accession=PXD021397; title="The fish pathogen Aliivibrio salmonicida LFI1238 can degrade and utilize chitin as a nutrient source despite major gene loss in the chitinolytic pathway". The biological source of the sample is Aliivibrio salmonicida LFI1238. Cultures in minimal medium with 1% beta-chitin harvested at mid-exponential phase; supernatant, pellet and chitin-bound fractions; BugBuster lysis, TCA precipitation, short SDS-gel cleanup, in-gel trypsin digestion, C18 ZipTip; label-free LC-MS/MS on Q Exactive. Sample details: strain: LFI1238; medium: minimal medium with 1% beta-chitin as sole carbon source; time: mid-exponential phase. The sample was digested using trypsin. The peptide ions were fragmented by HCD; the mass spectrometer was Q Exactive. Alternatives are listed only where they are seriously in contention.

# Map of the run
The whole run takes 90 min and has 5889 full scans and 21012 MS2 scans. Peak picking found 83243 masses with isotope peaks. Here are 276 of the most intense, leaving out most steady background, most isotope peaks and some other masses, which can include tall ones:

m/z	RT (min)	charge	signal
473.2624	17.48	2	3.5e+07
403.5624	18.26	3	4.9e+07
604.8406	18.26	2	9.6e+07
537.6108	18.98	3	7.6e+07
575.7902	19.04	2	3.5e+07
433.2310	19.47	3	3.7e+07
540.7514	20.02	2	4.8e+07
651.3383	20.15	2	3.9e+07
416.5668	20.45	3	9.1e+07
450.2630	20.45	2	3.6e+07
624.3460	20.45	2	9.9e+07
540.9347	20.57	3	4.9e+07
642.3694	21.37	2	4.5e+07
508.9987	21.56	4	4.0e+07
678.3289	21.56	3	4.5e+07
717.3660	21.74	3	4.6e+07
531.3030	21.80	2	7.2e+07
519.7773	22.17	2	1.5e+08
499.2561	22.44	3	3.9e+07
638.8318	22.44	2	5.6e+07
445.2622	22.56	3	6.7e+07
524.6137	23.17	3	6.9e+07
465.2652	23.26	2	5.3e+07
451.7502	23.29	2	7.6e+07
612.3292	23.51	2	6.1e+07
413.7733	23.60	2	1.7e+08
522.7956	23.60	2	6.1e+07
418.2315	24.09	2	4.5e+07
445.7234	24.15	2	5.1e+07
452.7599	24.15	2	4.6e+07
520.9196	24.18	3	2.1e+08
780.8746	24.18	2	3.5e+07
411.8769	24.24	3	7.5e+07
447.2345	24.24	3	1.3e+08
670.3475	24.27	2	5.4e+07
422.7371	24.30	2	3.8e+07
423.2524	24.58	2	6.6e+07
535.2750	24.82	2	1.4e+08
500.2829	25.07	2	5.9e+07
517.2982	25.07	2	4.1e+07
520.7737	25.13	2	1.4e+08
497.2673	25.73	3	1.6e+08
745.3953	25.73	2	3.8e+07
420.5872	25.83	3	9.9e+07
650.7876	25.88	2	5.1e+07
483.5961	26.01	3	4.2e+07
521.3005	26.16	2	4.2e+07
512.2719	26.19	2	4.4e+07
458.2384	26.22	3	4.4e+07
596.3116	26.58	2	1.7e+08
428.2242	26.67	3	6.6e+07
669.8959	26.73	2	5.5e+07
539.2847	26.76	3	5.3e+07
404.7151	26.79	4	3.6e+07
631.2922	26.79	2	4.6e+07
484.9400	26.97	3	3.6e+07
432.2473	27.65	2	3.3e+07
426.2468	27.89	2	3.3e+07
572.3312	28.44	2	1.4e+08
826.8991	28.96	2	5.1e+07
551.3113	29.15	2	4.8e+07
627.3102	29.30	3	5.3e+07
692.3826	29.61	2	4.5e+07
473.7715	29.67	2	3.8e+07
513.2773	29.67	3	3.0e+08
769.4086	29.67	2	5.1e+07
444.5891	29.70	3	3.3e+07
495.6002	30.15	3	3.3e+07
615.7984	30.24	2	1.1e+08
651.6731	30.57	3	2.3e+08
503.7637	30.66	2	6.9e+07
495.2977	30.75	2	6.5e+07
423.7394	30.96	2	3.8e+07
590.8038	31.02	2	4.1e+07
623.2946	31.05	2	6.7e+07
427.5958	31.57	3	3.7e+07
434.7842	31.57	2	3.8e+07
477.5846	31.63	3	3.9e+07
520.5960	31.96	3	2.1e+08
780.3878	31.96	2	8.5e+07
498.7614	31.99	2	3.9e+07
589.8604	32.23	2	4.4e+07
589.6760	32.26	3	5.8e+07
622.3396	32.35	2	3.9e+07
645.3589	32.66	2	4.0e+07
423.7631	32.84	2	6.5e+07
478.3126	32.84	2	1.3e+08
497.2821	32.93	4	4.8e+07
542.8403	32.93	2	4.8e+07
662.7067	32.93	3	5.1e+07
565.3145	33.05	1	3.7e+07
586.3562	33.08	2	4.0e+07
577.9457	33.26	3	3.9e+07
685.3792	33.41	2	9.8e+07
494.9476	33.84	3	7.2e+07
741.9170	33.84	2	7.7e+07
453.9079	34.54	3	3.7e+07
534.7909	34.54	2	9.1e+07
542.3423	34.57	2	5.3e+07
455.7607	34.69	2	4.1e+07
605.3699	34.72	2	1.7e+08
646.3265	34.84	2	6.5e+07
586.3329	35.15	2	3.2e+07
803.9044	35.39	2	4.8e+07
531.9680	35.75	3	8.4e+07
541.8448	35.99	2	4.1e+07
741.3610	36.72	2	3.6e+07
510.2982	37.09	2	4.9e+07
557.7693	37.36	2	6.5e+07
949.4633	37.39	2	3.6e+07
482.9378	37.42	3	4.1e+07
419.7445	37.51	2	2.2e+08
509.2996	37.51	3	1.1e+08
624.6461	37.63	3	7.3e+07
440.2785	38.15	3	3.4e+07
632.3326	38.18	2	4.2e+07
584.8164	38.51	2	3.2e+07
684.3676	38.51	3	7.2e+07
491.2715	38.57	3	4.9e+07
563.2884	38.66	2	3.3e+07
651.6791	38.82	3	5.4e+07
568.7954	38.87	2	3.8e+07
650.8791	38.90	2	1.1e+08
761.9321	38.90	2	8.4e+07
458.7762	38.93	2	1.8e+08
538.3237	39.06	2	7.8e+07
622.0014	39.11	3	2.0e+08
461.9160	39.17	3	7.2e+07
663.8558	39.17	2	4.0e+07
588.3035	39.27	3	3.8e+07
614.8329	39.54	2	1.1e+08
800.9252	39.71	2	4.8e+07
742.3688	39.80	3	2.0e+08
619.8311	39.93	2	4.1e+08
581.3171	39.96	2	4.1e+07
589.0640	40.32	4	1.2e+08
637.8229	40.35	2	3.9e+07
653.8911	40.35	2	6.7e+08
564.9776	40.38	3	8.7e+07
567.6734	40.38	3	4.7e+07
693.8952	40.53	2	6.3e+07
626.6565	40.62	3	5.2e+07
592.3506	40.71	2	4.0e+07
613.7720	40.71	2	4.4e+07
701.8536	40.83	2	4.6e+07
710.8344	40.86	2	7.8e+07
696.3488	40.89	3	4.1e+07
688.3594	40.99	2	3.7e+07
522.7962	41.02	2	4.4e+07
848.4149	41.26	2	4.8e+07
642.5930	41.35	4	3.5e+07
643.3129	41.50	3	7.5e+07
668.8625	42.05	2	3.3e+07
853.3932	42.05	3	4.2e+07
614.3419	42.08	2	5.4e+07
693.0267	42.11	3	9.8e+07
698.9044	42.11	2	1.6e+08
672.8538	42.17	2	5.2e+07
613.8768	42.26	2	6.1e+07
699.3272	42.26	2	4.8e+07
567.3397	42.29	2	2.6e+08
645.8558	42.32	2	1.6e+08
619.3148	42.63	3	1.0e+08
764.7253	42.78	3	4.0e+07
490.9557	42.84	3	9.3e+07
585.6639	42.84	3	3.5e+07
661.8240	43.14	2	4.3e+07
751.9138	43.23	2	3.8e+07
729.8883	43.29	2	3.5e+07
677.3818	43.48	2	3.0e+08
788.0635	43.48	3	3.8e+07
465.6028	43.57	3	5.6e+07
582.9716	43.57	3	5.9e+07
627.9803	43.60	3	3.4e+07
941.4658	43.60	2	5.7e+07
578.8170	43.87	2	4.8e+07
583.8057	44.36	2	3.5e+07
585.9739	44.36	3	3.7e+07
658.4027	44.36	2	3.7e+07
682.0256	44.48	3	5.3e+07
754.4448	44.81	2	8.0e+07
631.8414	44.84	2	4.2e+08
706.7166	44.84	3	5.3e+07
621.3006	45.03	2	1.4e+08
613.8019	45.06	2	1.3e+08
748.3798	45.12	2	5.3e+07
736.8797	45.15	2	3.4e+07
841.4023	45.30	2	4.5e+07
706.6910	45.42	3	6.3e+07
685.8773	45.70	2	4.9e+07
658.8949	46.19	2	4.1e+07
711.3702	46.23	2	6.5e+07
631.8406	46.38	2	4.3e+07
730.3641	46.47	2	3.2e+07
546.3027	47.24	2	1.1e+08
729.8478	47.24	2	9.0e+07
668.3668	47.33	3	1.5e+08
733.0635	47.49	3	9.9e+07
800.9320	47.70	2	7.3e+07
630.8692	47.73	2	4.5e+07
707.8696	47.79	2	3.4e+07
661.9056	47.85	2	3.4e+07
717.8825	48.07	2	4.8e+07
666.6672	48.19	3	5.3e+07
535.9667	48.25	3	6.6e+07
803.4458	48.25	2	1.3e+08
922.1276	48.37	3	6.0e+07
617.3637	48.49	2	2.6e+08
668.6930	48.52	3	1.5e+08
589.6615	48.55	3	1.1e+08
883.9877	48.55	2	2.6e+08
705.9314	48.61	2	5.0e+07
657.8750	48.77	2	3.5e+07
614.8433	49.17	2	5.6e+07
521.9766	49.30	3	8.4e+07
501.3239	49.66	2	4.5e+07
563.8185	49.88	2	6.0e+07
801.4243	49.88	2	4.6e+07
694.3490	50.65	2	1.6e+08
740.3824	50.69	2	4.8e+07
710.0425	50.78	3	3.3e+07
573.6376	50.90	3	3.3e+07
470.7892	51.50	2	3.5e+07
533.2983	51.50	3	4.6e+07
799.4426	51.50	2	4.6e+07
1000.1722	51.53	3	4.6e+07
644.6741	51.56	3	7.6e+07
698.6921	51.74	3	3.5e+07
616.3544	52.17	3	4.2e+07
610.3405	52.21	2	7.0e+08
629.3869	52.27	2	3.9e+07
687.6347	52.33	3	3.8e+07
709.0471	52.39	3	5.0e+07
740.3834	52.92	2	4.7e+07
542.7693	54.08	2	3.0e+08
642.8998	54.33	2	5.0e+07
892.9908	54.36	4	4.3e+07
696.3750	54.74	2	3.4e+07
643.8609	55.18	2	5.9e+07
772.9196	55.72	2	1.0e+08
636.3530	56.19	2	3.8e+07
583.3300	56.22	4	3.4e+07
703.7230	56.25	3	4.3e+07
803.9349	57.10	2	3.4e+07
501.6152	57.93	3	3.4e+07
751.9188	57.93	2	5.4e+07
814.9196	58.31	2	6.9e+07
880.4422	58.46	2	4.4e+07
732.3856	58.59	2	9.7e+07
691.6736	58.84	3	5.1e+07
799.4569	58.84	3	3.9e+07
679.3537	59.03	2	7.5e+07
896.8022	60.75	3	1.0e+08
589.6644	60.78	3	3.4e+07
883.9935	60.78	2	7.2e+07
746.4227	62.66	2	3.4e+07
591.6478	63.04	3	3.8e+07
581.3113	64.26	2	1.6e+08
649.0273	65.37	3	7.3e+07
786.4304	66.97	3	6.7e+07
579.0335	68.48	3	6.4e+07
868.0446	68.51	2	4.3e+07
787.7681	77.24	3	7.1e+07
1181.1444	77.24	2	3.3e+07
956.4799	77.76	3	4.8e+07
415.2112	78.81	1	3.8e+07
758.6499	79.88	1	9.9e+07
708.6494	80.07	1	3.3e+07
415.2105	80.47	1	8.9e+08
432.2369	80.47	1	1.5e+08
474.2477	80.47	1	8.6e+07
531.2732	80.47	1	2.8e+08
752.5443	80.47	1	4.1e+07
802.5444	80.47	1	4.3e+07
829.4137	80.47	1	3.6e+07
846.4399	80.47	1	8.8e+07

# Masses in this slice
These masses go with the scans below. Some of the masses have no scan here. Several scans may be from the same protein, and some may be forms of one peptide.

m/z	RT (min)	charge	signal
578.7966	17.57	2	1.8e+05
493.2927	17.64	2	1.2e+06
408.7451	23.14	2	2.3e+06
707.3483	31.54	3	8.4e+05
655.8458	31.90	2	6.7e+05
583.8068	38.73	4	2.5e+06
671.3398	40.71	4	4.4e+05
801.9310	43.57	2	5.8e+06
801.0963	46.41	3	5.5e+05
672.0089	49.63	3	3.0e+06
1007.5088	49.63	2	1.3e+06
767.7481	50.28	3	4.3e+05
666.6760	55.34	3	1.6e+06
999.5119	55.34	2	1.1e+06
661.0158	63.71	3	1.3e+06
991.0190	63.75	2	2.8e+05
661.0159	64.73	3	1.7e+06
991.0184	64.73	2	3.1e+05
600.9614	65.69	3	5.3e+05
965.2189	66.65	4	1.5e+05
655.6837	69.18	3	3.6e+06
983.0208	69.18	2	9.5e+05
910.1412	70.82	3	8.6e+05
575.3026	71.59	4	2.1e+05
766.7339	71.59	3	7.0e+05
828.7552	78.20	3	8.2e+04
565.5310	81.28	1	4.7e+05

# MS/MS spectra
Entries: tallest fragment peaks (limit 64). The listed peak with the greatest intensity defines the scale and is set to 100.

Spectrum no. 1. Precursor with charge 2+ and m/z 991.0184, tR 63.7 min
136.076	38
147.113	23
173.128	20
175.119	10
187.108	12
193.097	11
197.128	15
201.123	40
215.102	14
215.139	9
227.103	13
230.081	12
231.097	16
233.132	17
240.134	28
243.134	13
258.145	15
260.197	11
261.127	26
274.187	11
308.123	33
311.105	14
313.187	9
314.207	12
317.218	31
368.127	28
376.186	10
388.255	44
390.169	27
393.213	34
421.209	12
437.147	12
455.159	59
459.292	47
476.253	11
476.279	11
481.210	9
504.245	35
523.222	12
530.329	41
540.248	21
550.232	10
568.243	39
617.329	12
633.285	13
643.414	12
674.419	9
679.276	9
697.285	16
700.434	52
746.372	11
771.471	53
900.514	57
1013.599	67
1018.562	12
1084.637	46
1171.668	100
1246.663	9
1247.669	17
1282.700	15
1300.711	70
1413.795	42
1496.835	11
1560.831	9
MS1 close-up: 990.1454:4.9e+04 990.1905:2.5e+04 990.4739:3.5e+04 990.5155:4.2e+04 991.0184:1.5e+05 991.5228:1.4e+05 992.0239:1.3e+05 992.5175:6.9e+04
Proposed sequence: ISGYM[Oxidation]LESALEAGLAAAGLK - secure
Protein: Phosphoglucosamine mutase (glmM, B6END8)
Labelled peaks: immonium Y 136.076, y_1 147.113, a_2 173.128, b_2 201.123, LE-CO internal 215.139, M[Oxidation]L-CO internal 233.132, b_3-H2O 240.134, LE internal 243.134, b_3 258.145, y_2 260.197, M[Oxidation]L internal 261.127, SGY internal 308.123, YM[Oxidation] internal 311.105, AGLA internal 313.187, y_3 317.218, GYM[Oxidation] internal 368.127, y_4 388.255, M[Oxidation]LE internal 390.169, a_4 393.213, b_4 421.209, SGYM[Oxidation] internal 455.159, y_5 459.292, GYM[Oxidation]L internal 481.210, b_5-CH4SO 504.245, y_6 530.329, a_5 540.248, b_5-H2O 550.232, b_5 568.243, b_6-CH4SO 617.329, y_7 643.414, y_8 700.434, b_7-CH4SO 746.372, y_9 771.471, y_10 900.514, y_11 1013.599, y_12 1084.637, y_13 1171.668, y_14-H2O 1282.700, y_14 1300.711, y_15 1413.795, y_16-CH4SO 1496.835, y_16 1560.831

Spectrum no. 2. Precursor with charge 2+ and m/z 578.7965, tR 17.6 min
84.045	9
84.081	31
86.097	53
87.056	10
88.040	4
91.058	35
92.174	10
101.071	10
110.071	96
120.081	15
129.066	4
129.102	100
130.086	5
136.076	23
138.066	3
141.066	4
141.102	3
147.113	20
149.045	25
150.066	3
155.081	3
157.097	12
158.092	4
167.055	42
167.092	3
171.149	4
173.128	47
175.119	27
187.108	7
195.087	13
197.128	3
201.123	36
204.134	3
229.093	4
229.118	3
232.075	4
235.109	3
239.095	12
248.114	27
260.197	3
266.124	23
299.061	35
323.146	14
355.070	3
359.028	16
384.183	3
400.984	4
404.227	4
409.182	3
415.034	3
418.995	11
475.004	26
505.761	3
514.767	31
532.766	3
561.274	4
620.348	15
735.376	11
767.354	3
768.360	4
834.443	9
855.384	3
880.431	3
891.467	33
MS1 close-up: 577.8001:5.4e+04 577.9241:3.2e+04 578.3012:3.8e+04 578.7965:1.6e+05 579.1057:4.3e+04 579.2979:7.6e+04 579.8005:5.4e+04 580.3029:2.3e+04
Proposed sequence: GAHGVDAFGVAR - secure
Protein: Alanine racemase (alr, B6ELK6)
Labelled peaks: immonium D 88.040, a_2 101.071, immonium H 110.071, immonium F 120.081, b_2 129.066, y_1-NH3 158.092, y_1 175.119, b_3-H2O 248.114, b_3 266.124, b_4 323.146, HGVD internal 409.182, y_10-H2O++ 505.761, y_10++ 514.767, y_6 620.348, y_7 735.376, y_8 834.443, y_9 891.467

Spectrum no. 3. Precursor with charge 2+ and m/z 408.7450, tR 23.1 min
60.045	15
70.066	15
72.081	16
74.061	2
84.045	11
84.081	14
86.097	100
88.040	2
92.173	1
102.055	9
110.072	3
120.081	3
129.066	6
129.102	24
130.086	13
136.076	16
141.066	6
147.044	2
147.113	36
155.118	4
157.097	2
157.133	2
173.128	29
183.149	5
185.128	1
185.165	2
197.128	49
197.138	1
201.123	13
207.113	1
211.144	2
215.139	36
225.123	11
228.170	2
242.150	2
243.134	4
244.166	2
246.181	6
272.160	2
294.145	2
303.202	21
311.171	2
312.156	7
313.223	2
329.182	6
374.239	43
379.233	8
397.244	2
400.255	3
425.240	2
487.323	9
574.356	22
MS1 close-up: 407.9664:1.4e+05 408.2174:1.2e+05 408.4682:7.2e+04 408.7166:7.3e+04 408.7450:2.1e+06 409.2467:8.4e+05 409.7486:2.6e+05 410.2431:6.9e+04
Proposed sequence: ELSLAGVK - secure
Protein: Phosphoglucosamine mutase (glmM, B6END8)
Labelled peaks: immonium S 60.045, immonium V 72.081, immonium E-H2O 84.045, immonium K-NH3 84.081, immonium L/I 86.097, a_1 102.055, AG internal 129.066, y_1-H2O 129.102, y_1-NH3 130.086, y_1 147.113, GV internal 157.097, LA-CO internal 157.133, LS-CO internal 173.128, LA internal 185.128, LS internal 201.123, a_2 215.139, b_2-H2O 225.123, y_2-H2O 228.170, LAG internal 242.150, b_2 243.134, y_5++ 244.166, y_2 246.181, SLA internal 272.160, y_3 303.202, b_3-H2O 312.156, SLAG internal 329.182, y_4 374.239, b_4-H2O 425.240, y_5 487.323, y_6 574.356

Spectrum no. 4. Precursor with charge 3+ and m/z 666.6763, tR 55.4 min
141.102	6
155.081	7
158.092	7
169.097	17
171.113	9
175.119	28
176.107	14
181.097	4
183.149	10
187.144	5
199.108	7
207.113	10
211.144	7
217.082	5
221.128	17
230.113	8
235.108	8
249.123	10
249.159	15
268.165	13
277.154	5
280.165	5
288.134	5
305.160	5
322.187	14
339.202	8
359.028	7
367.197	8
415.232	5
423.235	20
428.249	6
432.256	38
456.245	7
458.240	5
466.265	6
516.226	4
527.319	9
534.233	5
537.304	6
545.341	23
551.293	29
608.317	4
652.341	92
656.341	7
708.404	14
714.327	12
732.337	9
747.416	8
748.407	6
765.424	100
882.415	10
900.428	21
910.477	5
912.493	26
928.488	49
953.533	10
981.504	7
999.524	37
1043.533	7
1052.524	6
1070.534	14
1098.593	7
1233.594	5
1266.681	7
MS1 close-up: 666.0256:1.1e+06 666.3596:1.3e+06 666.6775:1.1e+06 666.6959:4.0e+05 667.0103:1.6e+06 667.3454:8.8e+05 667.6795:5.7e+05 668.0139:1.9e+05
Proposed sequence: FTGPMPTPAVAYLTQTFR - secure
Protein: Phosphoglucosamine mutase (glmM, B6END8)
Labelled peaks: PA-CO internal 141.102, GP internal 155.081, y_1-NH3 158.092, PA internal 169.097, AV internal 171.113, y_1 175.119, PT-H2O internal 181.097, PT internal 199.108, AY-CO internal 207.113, a_2 221.128, TQ internal 230.113, AY internal 235.108, b_2 249.123, YL-CO internal 249.159, PAV internal 268.165, YL internal 277.154, b_3-H2O 288.134, y_2-NH3 305.160, y_2 322.187, PAVA internal 339.202, PTPA internal 367.197, y_3 423.235, PTPAV internal 466.265, b_5-H2O 516.226, b_5 534.233, PTPAVA internal 537.304, y_4 551.293, y_5 652.341, b_7-H2O 714.327, b_7 732.337, y_6-H2O 747.416, y_6 765.424, b_9-H2O 882.415, b_9 900.428, y_7-H2O 910.477, y_7 928.488, y_8 999.524, b_11-H2O 1052.524, b_11 1070.534, y_9 1098.593, b_12 1233.594, y_11 1266.681
Likely co-fragmented peptide: VKADIPLSEMFGYIGSLR/3 at m/z 666.02, with y_4 432.256, b_5 527.319, y_5 545.341, y_6 708.404, y_8 912.493, b_9 953.533, y_9 1043.533

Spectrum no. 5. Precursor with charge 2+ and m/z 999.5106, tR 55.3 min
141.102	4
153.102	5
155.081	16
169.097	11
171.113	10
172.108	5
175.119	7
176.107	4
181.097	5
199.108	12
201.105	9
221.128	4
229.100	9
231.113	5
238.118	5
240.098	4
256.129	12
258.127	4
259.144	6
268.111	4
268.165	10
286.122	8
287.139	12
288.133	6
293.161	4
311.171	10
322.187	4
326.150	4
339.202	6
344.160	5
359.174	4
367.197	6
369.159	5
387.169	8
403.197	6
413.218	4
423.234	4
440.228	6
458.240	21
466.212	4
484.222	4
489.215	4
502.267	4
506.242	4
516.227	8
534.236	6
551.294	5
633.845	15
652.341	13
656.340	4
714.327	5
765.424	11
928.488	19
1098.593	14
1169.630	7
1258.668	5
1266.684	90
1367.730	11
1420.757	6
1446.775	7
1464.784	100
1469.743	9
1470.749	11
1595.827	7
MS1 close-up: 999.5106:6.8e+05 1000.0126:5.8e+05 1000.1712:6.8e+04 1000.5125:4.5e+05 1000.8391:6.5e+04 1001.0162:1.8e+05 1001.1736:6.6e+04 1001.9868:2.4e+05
Same neutral mass as scan 4, at another charge and at about the same time. Recurring here: that scan's y_2, y_3, y_4, y_5, y_6, y_7, y_9 and y_11.
Proposed sequence: FTGPMPTPAVAYLTQTFR - secure
Protein: Phosphoglucosamine mutase (glmM, B6END8)
Labelled peaks: PA-CO internal 141.102, GP internal 155.081, PA internal 169.097, AV internal 171.113, y_1 175.119, PT-H2O internal 181.097, PT internal 199.108, PM-CO internal 201.105, a_2 221.128, PM internal 229.100, b_2-H2O 231.113, TGP-H2O internal 238.118, TGP internal 256.129, PAV internal 268.165, GPM internal 286.122, b_3-H2O 288.133, y_2 322.187, PAVA internal 339.202, PTPA internal 367.197, TGPM internal 387.169, b_4 403.197, y_3 423.234, PAVAY internal 502.267, a_5 506.242, b_5-H2O 516.227, b_5 534.236, y_4 551.294, y_11++ 633.845, y_5 652.341, b_7-H2O 714.327, y_6 765.424, y_7 928.488, y_9 1098.593, y_10 1169.630, y_11 1266.684, y_12 1367.730, y_13-H2O 1446.775, y_13 1464.784, y_14 1595.827

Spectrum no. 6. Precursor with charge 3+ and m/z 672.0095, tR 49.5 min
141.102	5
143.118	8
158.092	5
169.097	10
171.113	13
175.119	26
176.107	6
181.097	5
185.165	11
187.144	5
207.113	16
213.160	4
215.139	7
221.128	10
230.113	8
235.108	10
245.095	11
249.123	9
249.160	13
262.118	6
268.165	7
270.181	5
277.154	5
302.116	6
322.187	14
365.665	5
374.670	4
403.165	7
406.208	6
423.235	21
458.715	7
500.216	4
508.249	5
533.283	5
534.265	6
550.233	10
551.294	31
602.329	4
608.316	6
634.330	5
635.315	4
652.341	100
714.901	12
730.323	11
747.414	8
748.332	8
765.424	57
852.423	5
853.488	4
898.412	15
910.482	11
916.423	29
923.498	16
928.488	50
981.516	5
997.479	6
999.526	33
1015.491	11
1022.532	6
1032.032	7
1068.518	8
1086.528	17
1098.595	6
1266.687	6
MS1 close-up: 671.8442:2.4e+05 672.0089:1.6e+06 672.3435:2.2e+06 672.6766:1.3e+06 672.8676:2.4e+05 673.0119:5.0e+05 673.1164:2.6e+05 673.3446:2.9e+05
Compared with scan 4, the neutral mass is about 16.00 Da heavier. Recurring here: scan 4's y_3, y_4, y_5, y_6, y_7, y_8, y_9 and y_11. Shifted by that mass: that scan's b_5 to 550.233, b_7 to 748.332, b_9 to 916.423, b_11 to 1086.528.
Proposed sequence: FTGPM[Oxidation]PTPAVAYLTQTFR - secure
Protein: Phosphoglucosamine mutase (glmM, B6END8)
Labelled peaks: PA-CO internal 141.102, AV-CO internal 143.118, y_1-NH3 158.092, PA internal 169.097, AV internal 171.113, y_1 175.119, LT-CO internal 187.144, AY-CO internal 207.113, LT internal 215.139, a_2 221.128, TQ internal 230.113, AY internal 235.108, PM[Oxidation] internal 245.095, b_2 249.123, YL-CO internal 249.160, PAV internal 268.165, YL internal 277.154, GPM[Oxidation] internal 302.116, y_2 322.187, TGPM[Oxidation] internal 403.165, y_3-NH3 406.208, y_3 423.235, y_4-H2O 533.283, y_4-NH3 534.265, b_5 550.233, y_4 551.294, y_5-H2O 634.330, y_5-NH3 635.315, y_5 652.341, b_7-H2O 730.323, y_6-H2O 747.414, b_7 748.332, y_6 765.424, b_9-CH4SO 852.423, b_9-H2O 898.412, y_7-H2O 910.482, b_9 916.423, y_7 928.488, y_8-H2O 981.516, b_10-H2O 997.479, y_8 999.526, b_10 1015.491, b_11-CH4SO 1022.532, b_11-H2O 1068.518, b_11 1086.528, y_9 1098.595, y_11 1266.687

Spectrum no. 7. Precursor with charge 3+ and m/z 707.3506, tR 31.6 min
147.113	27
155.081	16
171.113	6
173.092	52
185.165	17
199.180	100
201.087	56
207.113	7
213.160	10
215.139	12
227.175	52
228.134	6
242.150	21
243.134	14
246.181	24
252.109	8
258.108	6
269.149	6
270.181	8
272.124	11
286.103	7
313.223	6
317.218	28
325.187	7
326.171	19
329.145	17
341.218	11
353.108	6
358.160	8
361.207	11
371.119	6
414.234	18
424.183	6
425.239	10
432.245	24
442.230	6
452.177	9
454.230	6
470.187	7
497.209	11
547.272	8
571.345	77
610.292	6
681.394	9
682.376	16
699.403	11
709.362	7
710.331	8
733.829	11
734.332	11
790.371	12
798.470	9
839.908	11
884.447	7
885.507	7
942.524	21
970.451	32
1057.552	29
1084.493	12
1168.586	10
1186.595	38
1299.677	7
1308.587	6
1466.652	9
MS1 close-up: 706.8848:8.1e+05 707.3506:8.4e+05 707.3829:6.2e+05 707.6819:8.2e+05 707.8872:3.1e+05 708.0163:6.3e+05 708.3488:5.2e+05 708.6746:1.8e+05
Proposed sequence: AEAGIVISASHNPYYDN[Deamidated]GIK - secure
Protein: Phosphoglucosamine mutase (glmM, B6END8)
Labelled peaks: y_1 147.113, a_2 173.092, b_2 201.087, AGI internal 242.150, EAG internal 258.108, GIV internal 270.181, b_3 272.124, y_3 317.218, b_4 329.145, AGIV internal 341.218, y_4-H2O 414.234, PYY internal 424.183, y_4 432.245, b_5 442.230, y_5 547.272, y_6 710.331, y_13++ 733.829, y_13++ 13C 734.332, y_14++ 790.371, y_15++ 839.908, y_8 970.451, y_9 1084.493, y_11 1308.587, y_13 1466.652

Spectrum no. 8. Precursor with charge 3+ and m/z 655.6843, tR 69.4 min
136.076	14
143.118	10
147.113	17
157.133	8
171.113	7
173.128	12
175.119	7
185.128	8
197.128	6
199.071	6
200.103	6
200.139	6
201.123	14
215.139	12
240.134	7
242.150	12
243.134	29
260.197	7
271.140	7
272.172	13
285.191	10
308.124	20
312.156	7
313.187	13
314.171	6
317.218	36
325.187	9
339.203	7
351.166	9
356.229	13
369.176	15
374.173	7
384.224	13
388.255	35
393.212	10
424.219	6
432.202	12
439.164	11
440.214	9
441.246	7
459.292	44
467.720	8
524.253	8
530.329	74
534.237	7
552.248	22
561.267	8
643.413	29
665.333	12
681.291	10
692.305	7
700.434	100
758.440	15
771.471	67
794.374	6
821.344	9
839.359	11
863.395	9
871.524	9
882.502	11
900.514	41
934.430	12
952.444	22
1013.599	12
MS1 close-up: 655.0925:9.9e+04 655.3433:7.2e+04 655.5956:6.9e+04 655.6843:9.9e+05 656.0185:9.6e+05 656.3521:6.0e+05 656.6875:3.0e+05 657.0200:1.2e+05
Compared with scan 1, the neutral mass is about 15.99 Da lighter. Recurring here: that scan's y_4, y_5, y_6, y_7, y_8, y_9, y_10 and y_11. Shifted by that mass: scan 1's b_5 to 552.248.
Proposed sequence: ISGYMLESALEAGLAAAGLK - secure
Protein: Phosphoglucosamine mutase (glmM, B6END8)
Labelled peaks: immonium Y 136.076, GL-CO internal 143.118, y_1 147.113, AL-CO internal 157.133, GL internal 171.113, a_2 173.128, AL internal 185.128, AAG internal 200.103, b_2 201.123, LE-CO internal 215.139, b_3-H2O 240.134, AGL internal 242.150, LE internal 243.134, y_2 260.197, AAAG internal 271.140, SGY internal 308.124, AGLA internal 313.187, ALE internal 314.171, y_3 317.218, MLE internal 374.173, y_4 388.255, SGYM internal 439.164, y_5 459.292, a_5 524.253, y_6 530.329, b_5-H2O 534.237, b_5 552.248, y_7 643.413, b_6 665.333, y_8 700.434, y_9 771.471, b_7 794.374, b_8-H2O 863.395, y_10-H2O 882.502, y_10 900.514, b_9-H2O 934.430, b_9 952.444, y_11 1013.599

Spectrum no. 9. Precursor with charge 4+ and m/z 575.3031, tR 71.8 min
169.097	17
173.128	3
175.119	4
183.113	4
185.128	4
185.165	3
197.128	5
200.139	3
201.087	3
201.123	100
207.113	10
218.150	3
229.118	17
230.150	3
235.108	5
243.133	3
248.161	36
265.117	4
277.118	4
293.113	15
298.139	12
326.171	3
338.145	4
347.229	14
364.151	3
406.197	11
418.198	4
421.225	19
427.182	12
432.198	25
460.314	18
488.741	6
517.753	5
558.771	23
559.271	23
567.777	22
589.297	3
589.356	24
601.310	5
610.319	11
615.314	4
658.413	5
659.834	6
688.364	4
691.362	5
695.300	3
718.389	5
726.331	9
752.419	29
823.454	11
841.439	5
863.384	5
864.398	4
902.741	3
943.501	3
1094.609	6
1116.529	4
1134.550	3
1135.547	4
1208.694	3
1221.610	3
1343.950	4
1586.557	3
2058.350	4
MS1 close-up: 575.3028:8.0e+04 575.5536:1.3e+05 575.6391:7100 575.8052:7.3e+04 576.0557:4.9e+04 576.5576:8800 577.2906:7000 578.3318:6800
Proposed sequence: DLPAEEVAEHIGTIAYELVTK - probable
Protein: Alanine racemase (alr, B6ELK6)
Labelled peaks: PA internal 169.097, IA internal 185.128, AE internal 201.087, a_2 201.123, AY-CO internal 207.113, b_2 229.118, y_2-H2O 230.150, AY internal 235.108, EL internal 243.133, y_2 248.161, YE-CO internal 265.117, YE internal 293.113, PAE internal 298.139, b_3 326.171, AEH internal 338.145, y_3 347.229, AYE internal 364.151, YEL internal 406.197, PAEE internal 427.182, y_4 460.314, y_5 589.356, y_6 752.419, y_7 823.454, y_10 1094.609

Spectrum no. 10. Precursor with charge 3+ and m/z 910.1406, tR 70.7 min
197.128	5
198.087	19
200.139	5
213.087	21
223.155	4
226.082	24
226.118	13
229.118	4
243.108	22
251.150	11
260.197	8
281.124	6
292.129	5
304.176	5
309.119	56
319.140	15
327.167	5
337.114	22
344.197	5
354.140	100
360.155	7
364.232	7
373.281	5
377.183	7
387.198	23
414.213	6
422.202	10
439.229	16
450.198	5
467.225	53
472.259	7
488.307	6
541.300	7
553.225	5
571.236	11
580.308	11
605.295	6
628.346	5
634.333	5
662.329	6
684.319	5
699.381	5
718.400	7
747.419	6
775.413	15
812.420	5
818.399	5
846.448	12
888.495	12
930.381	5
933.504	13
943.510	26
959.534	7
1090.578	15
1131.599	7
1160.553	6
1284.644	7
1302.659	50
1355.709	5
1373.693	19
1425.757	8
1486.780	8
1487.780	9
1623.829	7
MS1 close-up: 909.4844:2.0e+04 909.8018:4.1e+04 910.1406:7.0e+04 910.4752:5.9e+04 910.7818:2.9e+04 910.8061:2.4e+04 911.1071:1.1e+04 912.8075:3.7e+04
Proposed sequence: no confident match

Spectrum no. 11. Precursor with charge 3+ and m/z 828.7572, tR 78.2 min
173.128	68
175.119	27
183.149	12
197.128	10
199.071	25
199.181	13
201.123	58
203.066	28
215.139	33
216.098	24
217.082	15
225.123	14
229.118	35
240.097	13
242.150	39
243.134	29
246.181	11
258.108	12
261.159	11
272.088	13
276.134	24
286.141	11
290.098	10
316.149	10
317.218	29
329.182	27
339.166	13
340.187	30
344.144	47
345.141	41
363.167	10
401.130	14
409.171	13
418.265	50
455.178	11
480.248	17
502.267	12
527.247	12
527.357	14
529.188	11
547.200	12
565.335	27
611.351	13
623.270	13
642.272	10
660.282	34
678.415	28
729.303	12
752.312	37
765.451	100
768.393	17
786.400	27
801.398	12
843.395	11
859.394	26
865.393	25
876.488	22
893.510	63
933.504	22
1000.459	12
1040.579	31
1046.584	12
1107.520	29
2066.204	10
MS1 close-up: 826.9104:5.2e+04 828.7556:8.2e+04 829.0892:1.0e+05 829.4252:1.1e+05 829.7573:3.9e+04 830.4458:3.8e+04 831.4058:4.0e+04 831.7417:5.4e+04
Proposed sequence: SDSEQLSLQLDDLFQSLFTAVK - secure
Protein: HTH-type transcriptional regulator, AraC family (VSAL_I1191, B6EJL2)
Labelled peaks: y_4-NH3++ 201.123, b_2 203.066, y_2 246.181, b_3-H2O 272.088, b_3 290.098, y_3 317.218, QLS internal 329.182, LDD internal 344.144, SEQ internal 345.141, FQS internal 363.167, b_4-H2O 401.130, y_4 418.265, b_5-H2O 529.188, b_5 547.200, y_5 565.335, b_6-H2O 642.272, b_6 660.282, y_6 678.415, b_7-H2O 729.303, y_7 765.451, y_8-NH3 876.488, y_8 893.510, y_9 1040.579

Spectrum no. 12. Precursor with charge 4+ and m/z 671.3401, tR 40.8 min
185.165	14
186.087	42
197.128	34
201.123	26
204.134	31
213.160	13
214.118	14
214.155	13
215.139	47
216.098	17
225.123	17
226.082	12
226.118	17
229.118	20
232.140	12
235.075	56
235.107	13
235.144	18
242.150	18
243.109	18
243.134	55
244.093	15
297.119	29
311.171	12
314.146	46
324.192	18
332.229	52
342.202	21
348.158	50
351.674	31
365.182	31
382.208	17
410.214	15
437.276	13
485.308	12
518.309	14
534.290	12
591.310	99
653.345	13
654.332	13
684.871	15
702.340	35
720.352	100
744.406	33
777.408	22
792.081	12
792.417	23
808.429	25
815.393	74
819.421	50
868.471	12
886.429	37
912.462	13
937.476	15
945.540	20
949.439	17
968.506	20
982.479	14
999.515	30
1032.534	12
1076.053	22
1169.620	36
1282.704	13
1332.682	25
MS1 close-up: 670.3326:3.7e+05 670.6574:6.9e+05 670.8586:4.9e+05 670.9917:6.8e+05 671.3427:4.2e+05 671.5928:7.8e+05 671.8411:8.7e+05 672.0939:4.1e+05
Proposed sequence: no confident match

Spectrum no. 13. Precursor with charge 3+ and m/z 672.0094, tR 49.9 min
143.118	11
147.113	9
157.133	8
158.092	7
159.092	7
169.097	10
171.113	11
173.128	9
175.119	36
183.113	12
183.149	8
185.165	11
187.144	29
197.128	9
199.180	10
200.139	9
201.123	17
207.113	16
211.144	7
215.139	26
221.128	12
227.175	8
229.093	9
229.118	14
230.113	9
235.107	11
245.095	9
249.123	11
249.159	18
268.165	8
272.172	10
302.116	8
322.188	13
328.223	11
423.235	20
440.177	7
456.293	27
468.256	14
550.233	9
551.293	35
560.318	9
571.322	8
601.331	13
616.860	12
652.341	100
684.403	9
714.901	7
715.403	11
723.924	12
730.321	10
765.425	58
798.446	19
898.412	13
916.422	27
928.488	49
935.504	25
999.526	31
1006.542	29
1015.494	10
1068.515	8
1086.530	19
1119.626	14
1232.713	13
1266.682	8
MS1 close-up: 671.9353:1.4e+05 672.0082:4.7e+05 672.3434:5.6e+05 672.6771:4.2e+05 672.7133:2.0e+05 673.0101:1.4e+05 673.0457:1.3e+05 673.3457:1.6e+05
Same precursor as scan 6 and at about the same time. Recurring here: scan 6's y_2, y_3, y_4, y_5, y_6, y_7, y_8 and y_11.
Proposed sequence: FTGPM[Oxidation]PTPAVAYLTQTFR - secure
Protein: Phosphoglucosamine mutase (glmM, B6END8)
Labelled peaks: AV-CO internal 143.118, y_1-NH3 158.092, PA internal 169.097, AV internal 171.113, y_1 175.119, LT-CO internal 187.144, LT-H2O internal 197.128, AY-CO internal 207.113, LT internal 215.139, a_2 221.128, TQ internal 230.113, AY internal 235.107, PM[Oxidation] internal 245.095, b_2 249.123, PAV internal 268.165, GPM[Oxidation] internal 302.116, y_2 322.188, y_3 423.235, b_5 550.233, y_4 551.293, y_5 652.341, b_7-H2O 730.321, y_6 765.425, b_9-H2O 898.412, b_9 916.422, y_7 928.488, y_8 999.526, b_10 1015.494, b_11-H2O 1068.515, b_11 1086.530, y_11 1266.682
Likely co-fragmented peptide: LDNNLTILIAHNIDLAPR/3 at m/z 672.71, with b_2 229.118, y_2 272.172, y_4 456.293, y_5 571.322, y_6 684.403, y_7 798.446, y_8 935.504, y_9 1006.542, y_10 1119.626, y_11 1232.713

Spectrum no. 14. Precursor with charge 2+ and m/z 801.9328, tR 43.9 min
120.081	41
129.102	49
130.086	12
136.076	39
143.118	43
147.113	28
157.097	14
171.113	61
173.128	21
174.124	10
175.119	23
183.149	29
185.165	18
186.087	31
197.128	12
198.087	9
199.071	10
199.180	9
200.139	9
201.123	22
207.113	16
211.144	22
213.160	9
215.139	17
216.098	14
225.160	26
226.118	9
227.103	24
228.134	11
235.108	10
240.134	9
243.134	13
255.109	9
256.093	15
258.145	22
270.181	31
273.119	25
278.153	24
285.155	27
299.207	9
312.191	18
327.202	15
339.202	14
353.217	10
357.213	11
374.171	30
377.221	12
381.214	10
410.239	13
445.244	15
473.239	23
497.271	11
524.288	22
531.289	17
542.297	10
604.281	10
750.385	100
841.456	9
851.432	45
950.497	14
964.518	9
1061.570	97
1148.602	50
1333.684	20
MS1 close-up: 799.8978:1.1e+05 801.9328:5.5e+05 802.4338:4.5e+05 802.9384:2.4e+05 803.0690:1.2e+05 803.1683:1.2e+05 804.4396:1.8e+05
Proposed sequence: GLVGQSPITPEFVMK - secure
Protein: Phosphoglucosamine mutase (glmM, B6END8)
Labelled peaks: immonium F 120.081, y_1-H2O 129.102, y_1-NH3 130.086, a_2 143.118, y_1 147.113, VG internal 157.097, b_2 171.113, PI-CO internal 183.149, LV-CO internal 185.165, GQ internal 186.087, IT-H2O internal 197.128, QS-H2O internal 198.087, PI internal 211.144, LV internal 213.160, IT internal 215.139, QS internal 216.098, PE internal 227.103, GQS-H2O internal 255.109, b_3 270.181, GQS internal 273.119, y_2 278.153, VGQ internal 285.155, a_4 299.207, PIT internal 312.191, b_4 327.202, PEF internal 374.171, y_3 377.221, PEFV internal 473.239, y_4 524.288, y_9++ 531.289, b_6 542.297, PEFVM internal 604.281, y_6 750.385, y_7 851.432, y_8 964.518, y_9 1061.570, y_10 1148.602, y_12 1333.684

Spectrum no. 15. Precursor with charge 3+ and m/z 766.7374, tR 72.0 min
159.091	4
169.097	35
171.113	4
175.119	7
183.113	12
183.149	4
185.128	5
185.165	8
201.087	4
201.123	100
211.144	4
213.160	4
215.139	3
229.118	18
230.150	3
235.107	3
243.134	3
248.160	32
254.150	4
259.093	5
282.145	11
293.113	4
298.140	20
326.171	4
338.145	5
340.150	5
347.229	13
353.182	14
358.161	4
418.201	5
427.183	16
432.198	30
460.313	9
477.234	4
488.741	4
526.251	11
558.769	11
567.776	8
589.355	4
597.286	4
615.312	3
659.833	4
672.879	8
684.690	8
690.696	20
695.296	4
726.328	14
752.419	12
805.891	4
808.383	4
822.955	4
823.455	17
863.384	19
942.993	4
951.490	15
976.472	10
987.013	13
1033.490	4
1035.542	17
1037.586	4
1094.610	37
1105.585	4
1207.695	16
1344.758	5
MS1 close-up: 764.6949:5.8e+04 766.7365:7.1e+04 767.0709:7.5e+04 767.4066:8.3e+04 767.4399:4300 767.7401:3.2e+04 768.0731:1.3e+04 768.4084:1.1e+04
Same neutral mass as scan 9, in a different charge state and at about the same time. The peaks in common include scan 9's b_3, y_2, y_3, y_4, y_5, y_6, y_7 and y_10.
Proposed sequence: DLPAEEVAEHIGTIAYELVTK - secure
Protein: Alanine racemase (alr, B6ELK6)
Labelled peaks: PA internal 169.097, VA internal 171.113, LP-CO internal 183.149, IA internal 185.128, LV-CO internal 185.165, AE internal 201.087, a_2 201.123, LP internal 211.144, LV internal 213.160, TI internal 215.139, b_2 229.118, y_2-H2O 230.150, AY internal 235.107, EL internal 243.134, y_2 248.160, EE internal 259.093, YE internal 293.113, PAE internal 298.140, b_3 326.171, AEH internal 338.145, EEV-H2O internal 340.150, y_3 347.229, EEV internal 358.161, PAEE internal 427.183, y_4 460.313, IAYE internal 477.234, b_5 526.251, y_5 589.355, PAEEVA internal 597.286, y_12++ 672.879, y_19+++ 690.696, y_6 752.419, y_7 823.455, y_17++ 951.490, y_18++ 987.013, y_19++ 1035.542, y_9 1037.586, y_10 1094.610, y_11 1207.695, y_12 1344.758

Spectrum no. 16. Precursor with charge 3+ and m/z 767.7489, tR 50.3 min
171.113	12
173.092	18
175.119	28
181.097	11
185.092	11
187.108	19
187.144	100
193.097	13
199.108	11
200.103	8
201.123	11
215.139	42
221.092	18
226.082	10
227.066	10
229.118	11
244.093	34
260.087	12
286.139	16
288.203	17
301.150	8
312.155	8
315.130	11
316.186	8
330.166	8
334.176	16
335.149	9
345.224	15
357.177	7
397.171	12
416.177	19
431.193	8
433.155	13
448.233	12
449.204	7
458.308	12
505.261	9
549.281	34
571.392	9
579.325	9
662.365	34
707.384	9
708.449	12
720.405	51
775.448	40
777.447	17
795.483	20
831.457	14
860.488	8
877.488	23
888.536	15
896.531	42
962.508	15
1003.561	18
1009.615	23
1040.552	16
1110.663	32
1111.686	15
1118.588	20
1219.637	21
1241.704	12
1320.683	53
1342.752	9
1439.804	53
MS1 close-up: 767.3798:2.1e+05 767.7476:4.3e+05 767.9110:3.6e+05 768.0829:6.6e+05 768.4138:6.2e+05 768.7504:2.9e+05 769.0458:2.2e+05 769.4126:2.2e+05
Proposed sequence: TAQDLGYLPTMTLTSHLIAVR - secure
Protein: Alanine racemase (alr, B6ELK6)
Labelled peaks: b_2 173.092, y_1 175.119, DLG internal 286.139, b_3 301.150, AQD internal 315.130, TLT internal 316.186, LGY internal 334.176, y_3 345.224, QDL internal 357.177, b_4 416.177, PTMT internal 431.193, DLGY internal 449.204, y_4 458.308, y_5 571.392, y_6 708.449, y_13++ 720.405, y_7 795.483, y_8 896.531, y_9 1009.615, y_10 1110.663, y_11 1241.704, y_12 1342.752, y_13 1439.804

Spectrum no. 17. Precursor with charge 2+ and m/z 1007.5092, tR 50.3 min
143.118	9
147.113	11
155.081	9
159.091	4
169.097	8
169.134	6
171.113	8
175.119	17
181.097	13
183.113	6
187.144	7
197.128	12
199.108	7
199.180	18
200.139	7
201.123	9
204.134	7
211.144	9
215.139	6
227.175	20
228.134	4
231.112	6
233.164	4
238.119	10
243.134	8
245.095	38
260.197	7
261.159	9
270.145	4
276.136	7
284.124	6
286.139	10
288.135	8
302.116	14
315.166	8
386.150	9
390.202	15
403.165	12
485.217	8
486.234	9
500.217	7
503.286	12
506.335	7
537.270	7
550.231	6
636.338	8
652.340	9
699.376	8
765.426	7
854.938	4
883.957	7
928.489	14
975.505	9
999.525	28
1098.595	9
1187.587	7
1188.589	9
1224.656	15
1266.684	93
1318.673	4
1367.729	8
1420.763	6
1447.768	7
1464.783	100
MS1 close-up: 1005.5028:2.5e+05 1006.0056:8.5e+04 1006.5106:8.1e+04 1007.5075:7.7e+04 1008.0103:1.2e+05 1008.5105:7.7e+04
Same neutral mass as scan 13, at another charge and at about the same time. Recurring here: scan 13's b_5, y_1, y_5, y_6, y_7, y_8 and y_11.
Proposed sequence: FTGPM[Oxidation]PTPAVAYLTQTFR - secure
Protein: Phosphoglucosamine mutase (glmM, B6END8)
Labelled peaks: AV-CO internal 143.118, GP internal 155.081, PA internal 169.097, AV internal 171.113, y_1 175.119, PT-H2O internal 181.097, LT-CO internal 187.144, LT-H2O internal 197.128, PT internal 199.108, LT internal 215.139, b_2-H2O 231.112, PM[Oxidation] internal 245.095, TPA internal 270.145, b_3-H2O 288.135, GPM[Oxidation] internal 302.116, TGPM[Oxidation] internal 403.165, b_5-CH4SO 486.234, b_5 550.231, y_5 652.340, y_6 765.426, y_15++ 854.938, y_7 928.489, precursor-CH4SO++ 975.505, y_8 999.525, y_9 1098.595, y_11 1266.684, y_12 1367.729, y_13-NH3 1447.768, y_13 1464.783

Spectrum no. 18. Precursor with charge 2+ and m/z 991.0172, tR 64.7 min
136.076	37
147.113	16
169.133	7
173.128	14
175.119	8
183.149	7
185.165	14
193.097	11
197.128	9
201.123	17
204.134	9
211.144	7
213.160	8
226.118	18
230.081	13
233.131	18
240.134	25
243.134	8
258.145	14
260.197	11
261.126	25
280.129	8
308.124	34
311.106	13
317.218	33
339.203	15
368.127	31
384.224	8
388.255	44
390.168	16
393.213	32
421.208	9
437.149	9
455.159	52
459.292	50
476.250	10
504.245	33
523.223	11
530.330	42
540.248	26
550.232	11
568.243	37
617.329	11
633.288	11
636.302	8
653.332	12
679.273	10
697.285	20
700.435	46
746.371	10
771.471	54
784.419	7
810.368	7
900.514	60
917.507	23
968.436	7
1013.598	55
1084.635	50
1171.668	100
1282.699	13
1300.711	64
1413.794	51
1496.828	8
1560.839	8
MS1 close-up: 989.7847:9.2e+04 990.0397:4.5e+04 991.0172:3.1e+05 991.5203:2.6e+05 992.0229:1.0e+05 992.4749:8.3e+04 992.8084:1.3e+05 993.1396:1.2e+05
The same precursor as scan 1. Shared peaks include scan 1's y_9, y_10, y_11, y_12, y_13, y_14, y_15 and y_16.
Proposed sequence: ISGYM[Oxidation]LESALEAGLAAAGLK - secure
Protein: Phosphoglucosamine mutase (glmM, B6END8)
Labelled peaks: immonium Y 136.076, y_1 147.113, a_2 173.128, b_2 201.123, M[Oxidation]L-CO internal 233.131, b_3-H2O 240.134, LE internal 243.134, b_3 258.145, y_2 260.197, M[Oxidation]L internal 261.126, SGY internal 308.124, YM[Oxidation] internal 311.106, y_3 317.218, GYM[Oxidation] internal 368.127, y_4 388.255, M[Oxidation]LE internal 390.168, a_4 393.213, b_4 421.208, SGYM[Oxidation] internal 455.159, y_5 459.292, b_5-CH4SO 504.245, y_6 530.330, a_5 540.248, b_5-H2O 550.232, b_5 568.243, b_6-CH4SO 617.329, y_8 700.435, b_7-CH4SO 746.371, y_9 771.471, b_7 810.368, y_10 900.514, b_9 968.436, y_11 1013.598, y_12 1084.635, y_13 1171.668, y_14-H2O 1282.699, y_14 1300.711, y_15 1413.794, y_16-CH4SO 1496.828, y_16 1560.839

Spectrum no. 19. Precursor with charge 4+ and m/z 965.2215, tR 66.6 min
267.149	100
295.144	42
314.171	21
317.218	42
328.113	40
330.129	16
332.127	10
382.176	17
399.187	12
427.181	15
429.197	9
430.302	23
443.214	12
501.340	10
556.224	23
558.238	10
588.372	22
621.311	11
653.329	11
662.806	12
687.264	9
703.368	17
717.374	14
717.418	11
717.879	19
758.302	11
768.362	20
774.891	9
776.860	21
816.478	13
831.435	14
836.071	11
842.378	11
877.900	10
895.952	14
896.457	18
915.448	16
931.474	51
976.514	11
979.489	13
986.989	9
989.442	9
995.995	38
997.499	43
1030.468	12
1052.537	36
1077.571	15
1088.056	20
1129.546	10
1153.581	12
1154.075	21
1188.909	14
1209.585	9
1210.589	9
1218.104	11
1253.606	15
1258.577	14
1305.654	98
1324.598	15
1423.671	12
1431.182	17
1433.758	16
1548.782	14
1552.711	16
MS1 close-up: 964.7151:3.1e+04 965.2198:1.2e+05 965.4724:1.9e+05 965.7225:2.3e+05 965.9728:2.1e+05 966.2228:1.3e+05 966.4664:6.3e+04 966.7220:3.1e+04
Proposed sequence: FFSSEGTKLPDDVEMAIEAELDKPMTC[Carbamidomethyl]VESALLGK - secure
Protein: Phosphoglucosamine mutase (glmM, B6END8)
Labelled peaks: a_2 267.149, b_2 295.144, AIE internal 314.171, y_3 317.218, PDD internal 328.113, DDV internal 330.129, EMA internal 332.127, b_3 382.176, PDDV internal 427.181, AELD internal 429.197, y_4 430.302, IEAE internal 443.214, y_5 501.340, PDDVE internal 556.224, y_6 588.372, y_17+++ 621.311, y_12++ 653.329, b_12++ 662.806, PDDVEM internal 687.264, y_13++ 717.374, y_7 717.418, y_13++ 13C 717.879, y_14++ 774.891, b_14++ 776.860, y_8 816.478, y_15++ 831.435, b_15++ 842.378, b_16++ 877.900, y_16++ 895.952, y_16++ 13C 896.457, y_17++ 931.474, y_9 976.514, b_9-H2O 979.489, y_18-H2O++ 986.989, y_18++ 995.995, b_9 997.499, y_19++ 1052.537, y_10 1077.571, y_20++ 1088.056, y_21++ 1153.581, y_21++ 13C 1154.075, b_11 1209.585, b_11 13C 1210.589, y_22++ 1218.104, y_12 1305.654, b_12 1324.598, b_13 1423.671, y_26++ 1431.182, y_13 1433.758, y_14 1548.782, b_14 1552.711

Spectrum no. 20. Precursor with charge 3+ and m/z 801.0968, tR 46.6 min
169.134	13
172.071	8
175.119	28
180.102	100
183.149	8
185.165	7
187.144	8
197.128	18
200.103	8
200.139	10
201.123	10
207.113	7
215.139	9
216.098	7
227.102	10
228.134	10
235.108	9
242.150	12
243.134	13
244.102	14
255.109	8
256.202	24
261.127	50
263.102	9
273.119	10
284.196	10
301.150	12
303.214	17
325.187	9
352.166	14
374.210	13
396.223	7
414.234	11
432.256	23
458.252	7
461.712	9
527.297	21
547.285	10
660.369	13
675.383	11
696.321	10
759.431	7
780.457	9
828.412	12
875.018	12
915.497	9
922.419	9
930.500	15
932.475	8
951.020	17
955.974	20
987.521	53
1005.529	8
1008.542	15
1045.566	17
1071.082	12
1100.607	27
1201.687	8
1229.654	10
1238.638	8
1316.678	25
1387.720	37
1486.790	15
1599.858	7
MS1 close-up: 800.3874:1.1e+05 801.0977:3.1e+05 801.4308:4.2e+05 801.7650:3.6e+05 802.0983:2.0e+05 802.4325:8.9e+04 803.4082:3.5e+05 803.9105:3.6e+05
Proposed sequence: LM[Oxidation]LQTAQLVASELGGNVLDEKR - secure
Protein: Cell division protein ZipA (zipA, B6EJQ7)
Labelled peaks: y_1 175.119, b_2-CH4SO 197.128, LGG internal 228.134, b_2 261.127, LVA internal 284.196, QTA internal 301.150, y_2 303.214, b_3 374.210, LQTA internal 414.234, y_3 432.256, y_4 547.285, y_5 660.369, y_6 759.431, b_8 915.497, y_8 930.500, y_9 987.521, y_19-H2O++ 1005.529, y_20++ 1071.082, y_10 1100.607, y_11 1229.654, y_12 1316.678, y_13 1387.720, y_14 1486.790, y_15 1599.858

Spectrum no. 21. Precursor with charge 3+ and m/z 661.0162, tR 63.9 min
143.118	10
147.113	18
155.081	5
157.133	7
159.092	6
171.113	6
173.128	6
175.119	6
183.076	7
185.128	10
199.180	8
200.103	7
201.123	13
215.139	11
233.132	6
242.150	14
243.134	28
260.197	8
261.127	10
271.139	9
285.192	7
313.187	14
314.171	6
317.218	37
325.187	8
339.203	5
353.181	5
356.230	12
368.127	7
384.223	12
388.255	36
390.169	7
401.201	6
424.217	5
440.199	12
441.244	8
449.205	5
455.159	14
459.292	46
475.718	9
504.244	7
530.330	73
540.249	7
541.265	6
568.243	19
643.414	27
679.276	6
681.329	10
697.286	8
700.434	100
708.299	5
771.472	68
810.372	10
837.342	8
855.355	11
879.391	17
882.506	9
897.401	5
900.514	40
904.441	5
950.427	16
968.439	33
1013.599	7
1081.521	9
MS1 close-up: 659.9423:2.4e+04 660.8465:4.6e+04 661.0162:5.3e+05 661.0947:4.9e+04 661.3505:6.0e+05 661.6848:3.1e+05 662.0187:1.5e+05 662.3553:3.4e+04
Same neutral mass as scan 1, in a different charge state and at about the same time. The peaks in common include that scan's y_4, y_5, y_6, y_7, y_8, y_9, y_10 and y_11.
Proposed sequence: ISGYM[Oxidation]LESALEAGLAAAGLK - secure
Protein: Phosphoglucosamine mutase (glmM, B6END8)
Labelled peaks: GL-CO internal 143.118, y_1 147.113, AL-CO internal 157.133, GL internal 171.113, a_2 173.128, AL internal 185.128, AAG internal 200.103, b_2 201.123, LE-CO internal 215.139, M[Oxidation]L-CO internal 233.132, AGL internal 242.150, LE internal 243.134, y_2 260.197, M[Oxidation]L internal 261.127, AAAG internal 271.139, AGLA internal 313.187, ALE internal 314.171, y_3 317.218, GYM[Oxidation] internal 368.127, y_4 388.255, M[Oxidation]LE internal 390.169, LESA internal 401.201, SGYM[Oxidation] internal 455.159, y_5 459.292, b_5-CH4SO 504.244, y_6 530.330, a_5 540.249, b_5 568.243, y_7 643.414, b_6 681.329, y_8 700.434, y_9 771.472, b_7 810.372, b_8-H2O 879.391, y_10-H2O 882.506, b_8 897.401, y_10 900.514, b_9-CH4SO 904.441, b_9-H2O 950.427, b_9 968.439, y_11 1013.599, b_10 1081.521

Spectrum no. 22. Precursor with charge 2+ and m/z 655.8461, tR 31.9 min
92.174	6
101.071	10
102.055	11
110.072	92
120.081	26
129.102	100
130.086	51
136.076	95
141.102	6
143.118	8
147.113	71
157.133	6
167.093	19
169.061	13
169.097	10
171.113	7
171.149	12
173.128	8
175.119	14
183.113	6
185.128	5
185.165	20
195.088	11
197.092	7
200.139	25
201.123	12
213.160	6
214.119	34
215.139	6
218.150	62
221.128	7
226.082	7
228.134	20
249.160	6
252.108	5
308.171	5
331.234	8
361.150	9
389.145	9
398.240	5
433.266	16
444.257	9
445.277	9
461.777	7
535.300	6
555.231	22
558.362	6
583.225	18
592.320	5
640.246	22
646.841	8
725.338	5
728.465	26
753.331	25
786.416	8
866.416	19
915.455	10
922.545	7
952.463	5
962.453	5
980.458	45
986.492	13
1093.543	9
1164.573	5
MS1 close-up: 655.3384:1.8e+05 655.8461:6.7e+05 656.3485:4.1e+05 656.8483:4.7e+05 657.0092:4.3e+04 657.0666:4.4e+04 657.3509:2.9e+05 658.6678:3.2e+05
Proposed sequence: AN[Ammonia-loss]GYGHGLLNIAK - favoured
Protein: Alanine racemase (alr, B6ELK6), if the peptide is right
Labelled peaks: immonium H 110.072, y_1-H2O 129.102, y_1-NH3 130.086, immonium Y 136.076, GL-CO internal 143.118, y_1 147.113, IA-CO internal 157.133, GH-CO internal 167.093, b_2 169.061, GL internal 171.113, IA internal 185.128, GH internal 195.088, y_2-H2O 200.139, y_2-NH3 201.123, y_2 218.150, b_3 226.082, LN internal 228.134, GHG internal 252.108, HGL internal 308.171, y_3 331.234, a_4 361.150, b_4 389.145, GLLN internal 398.240, y_8++ 433.266, y_4 445.277, y_9++ 461.777, a_6 555.231, y_5 558.362, b_6 583.225, b_7 640.246, precursor-H2O++ 646.841, a_8 725.338, y_7 728.465, b_8 753.331, b_9 866.416, y_9 922.545, a_10 952.463, b_10-H2O 962.453, b_10 980.458, b_11 1093.543, b_12 1164.573

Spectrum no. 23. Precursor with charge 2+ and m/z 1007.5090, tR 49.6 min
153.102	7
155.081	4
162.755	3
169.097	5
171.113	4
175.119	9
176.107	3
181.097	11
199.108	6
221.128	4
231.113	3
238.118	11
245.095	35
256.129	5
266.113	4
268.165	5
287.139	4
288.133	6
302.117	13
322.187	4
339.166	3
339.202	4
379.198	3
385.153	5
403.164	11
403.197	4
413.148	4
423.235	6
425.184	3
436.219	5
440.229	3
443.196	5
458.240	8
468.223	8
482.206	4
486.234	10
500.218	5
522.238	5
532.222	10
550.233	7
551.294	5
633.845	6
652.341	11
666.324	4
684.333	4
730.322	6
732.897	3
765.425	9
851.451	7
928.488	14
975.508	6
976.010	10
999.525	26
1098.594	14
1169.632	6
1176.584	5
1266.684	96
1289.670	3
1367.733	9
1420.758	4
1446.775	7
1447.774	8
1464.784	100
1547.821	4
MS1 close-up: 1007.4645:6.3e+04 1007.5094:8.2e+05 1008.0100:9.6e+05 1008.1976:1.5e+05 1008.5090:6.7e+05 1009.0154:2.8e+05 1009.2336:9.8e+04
Same precursor as scan 17. The peaks in common include scan 17's y_5, y_6, y_7, y_8, y_9, y_11, y_12 and y_13.
Proposed sequence: FTGPM[Oxidation]PTPAVAYLTQTFR - secure
Protein: Phosphoglucosamine mutase (glmM, B6END8)
Labelled peaks: GP internal 155.081, PA internal 169.097, AV internal 171.113, y_1 175.119, PT-H2O internal 181.097, PT internal 199.108, a_2 221.128, b_2-H2O 231.113, TGP-H2O internal 238.118, PM[Oxidation] internal 245.095, TGP internal 256.129, PAV internal 268.165, b_3-H2O 288.133, GPM[Oxidation] internal 302.117, y_2 322.187, PAVA internal 339.202, TGPM[Oxidation] internal 403.164, b_4 403.197, y_3 423.235, PM[Oxidation]PT internal 443.196, b_5-CH4SO 486.234, a_5 522.238, b_5-H2O 532.222, b_5 550.233, y_4 551.294, y_11++ 633.845, y_5 652.341, b_7-CH4SO 684.333, b_7-H2O 730.322, y_13++ 732.897, y_6 765.425, y_7 928.488, precursor-CH4SO++ 975.508, precursor-CH4SO++ 13C 976.010, y_8 999.525, y_9 1098.594, y_10 1169.632, y_11 1266.684, y_12 1367.733, y_13-H2O 1446.775, y_13-H2O 13C 1447.774, y_13 1464.784, y_14-CH4SO 1547.821

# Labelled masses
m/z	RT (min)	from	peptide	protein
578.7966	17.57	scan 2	GAHGVDAFGVAR	alr
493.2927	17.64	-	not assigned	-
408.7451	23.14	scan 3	ELSLAGVK	glmM
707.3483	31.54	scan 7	AEAGIVISASHNPYYDN[Deamidated]GIK	glmM
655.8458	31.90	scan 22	AN[Ammonia-loss]GYGHGLLNIAK (uncertain)	alr, if the peptide is right
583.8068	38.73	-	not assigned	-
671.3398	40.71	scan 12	not assigned	-
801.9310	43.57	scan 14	GLVGQSPITPEFVMK	glmM
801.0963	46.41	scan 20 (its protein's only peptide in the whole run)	LM[Oxidation]LQTAQLVASELGGNVLDEKR	zipA (rests on one peptide)
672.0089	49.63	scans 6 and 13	FTGPM[Oxidation]PTPAVAYLTQTFR	glmM
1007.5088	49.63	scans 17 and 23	FTGPM[Oxidation]PTPAVAYLTQTFR	glmM
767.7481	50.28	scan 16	TAQDLGYLPTMTLTSHLIAVR	alr
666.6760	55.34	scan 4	FTGPMPTPAVAYLTQTFR	glmM
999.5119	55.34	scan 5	FTGPMPTPAVAYLTQTFR	glmM
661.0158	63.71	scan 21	ISGYM[Oxidation]LESALEAGLAAAGLK	glmM
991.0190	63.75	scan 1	ISGYM[Oxidation]LESALEAGLAAAGLK	glmM
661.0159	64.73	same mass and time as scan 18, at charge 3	ISGYM[Oxidation]LESALEAGLAAAGLK	glmM
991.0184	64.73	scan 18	ISGYM[Oxidation]LESALEAGLAAAGLK	glmM
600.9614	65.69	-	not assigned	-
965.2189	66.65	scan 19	FFSSEGTKLPDDVEMAIEAELDKPMTC[Carbamidomethyl]VESALLGK	glmM
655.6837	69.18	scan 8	ISGYMLESALEAGLAAAGLK	glmM
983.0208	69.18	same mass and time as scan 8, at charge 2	ISGYMLESALEAGLAAAGLK	glmM
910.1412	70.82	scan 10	not assigned	-
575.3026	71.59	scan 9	DLPAEEVAEHIGTIAYELVTK	alr
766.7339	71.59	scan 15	DLPAEEVAEHIGTIAYELVTK	alr
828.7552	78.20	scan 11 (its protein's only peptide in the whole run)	SDSEQLSLQLDDLFQSLFTAVK	HTH-type transcriptional regulator, AraC family (B6EJL2) (rests on one peptide)
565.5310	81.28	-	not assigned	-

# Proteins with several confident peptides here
- Scans 1, 3, 4, 5, 6, 7, 8, 13, 14, 17, 18, 19, 21 and 23: 6 peptides of Phosphoglucosamine mutase (glmM, B6END8). These scans cover residues 14-28, 53-72, 75-147 and 169-176 of its 445 residues.
- Scans 2, 9, 15 and 16: 3 peptides of Alanine racemase (alr, B6ELK6). These scans cover residues 48-59, 224-244 and 327-347 of its 358 residues. Scan 22 may belong here too.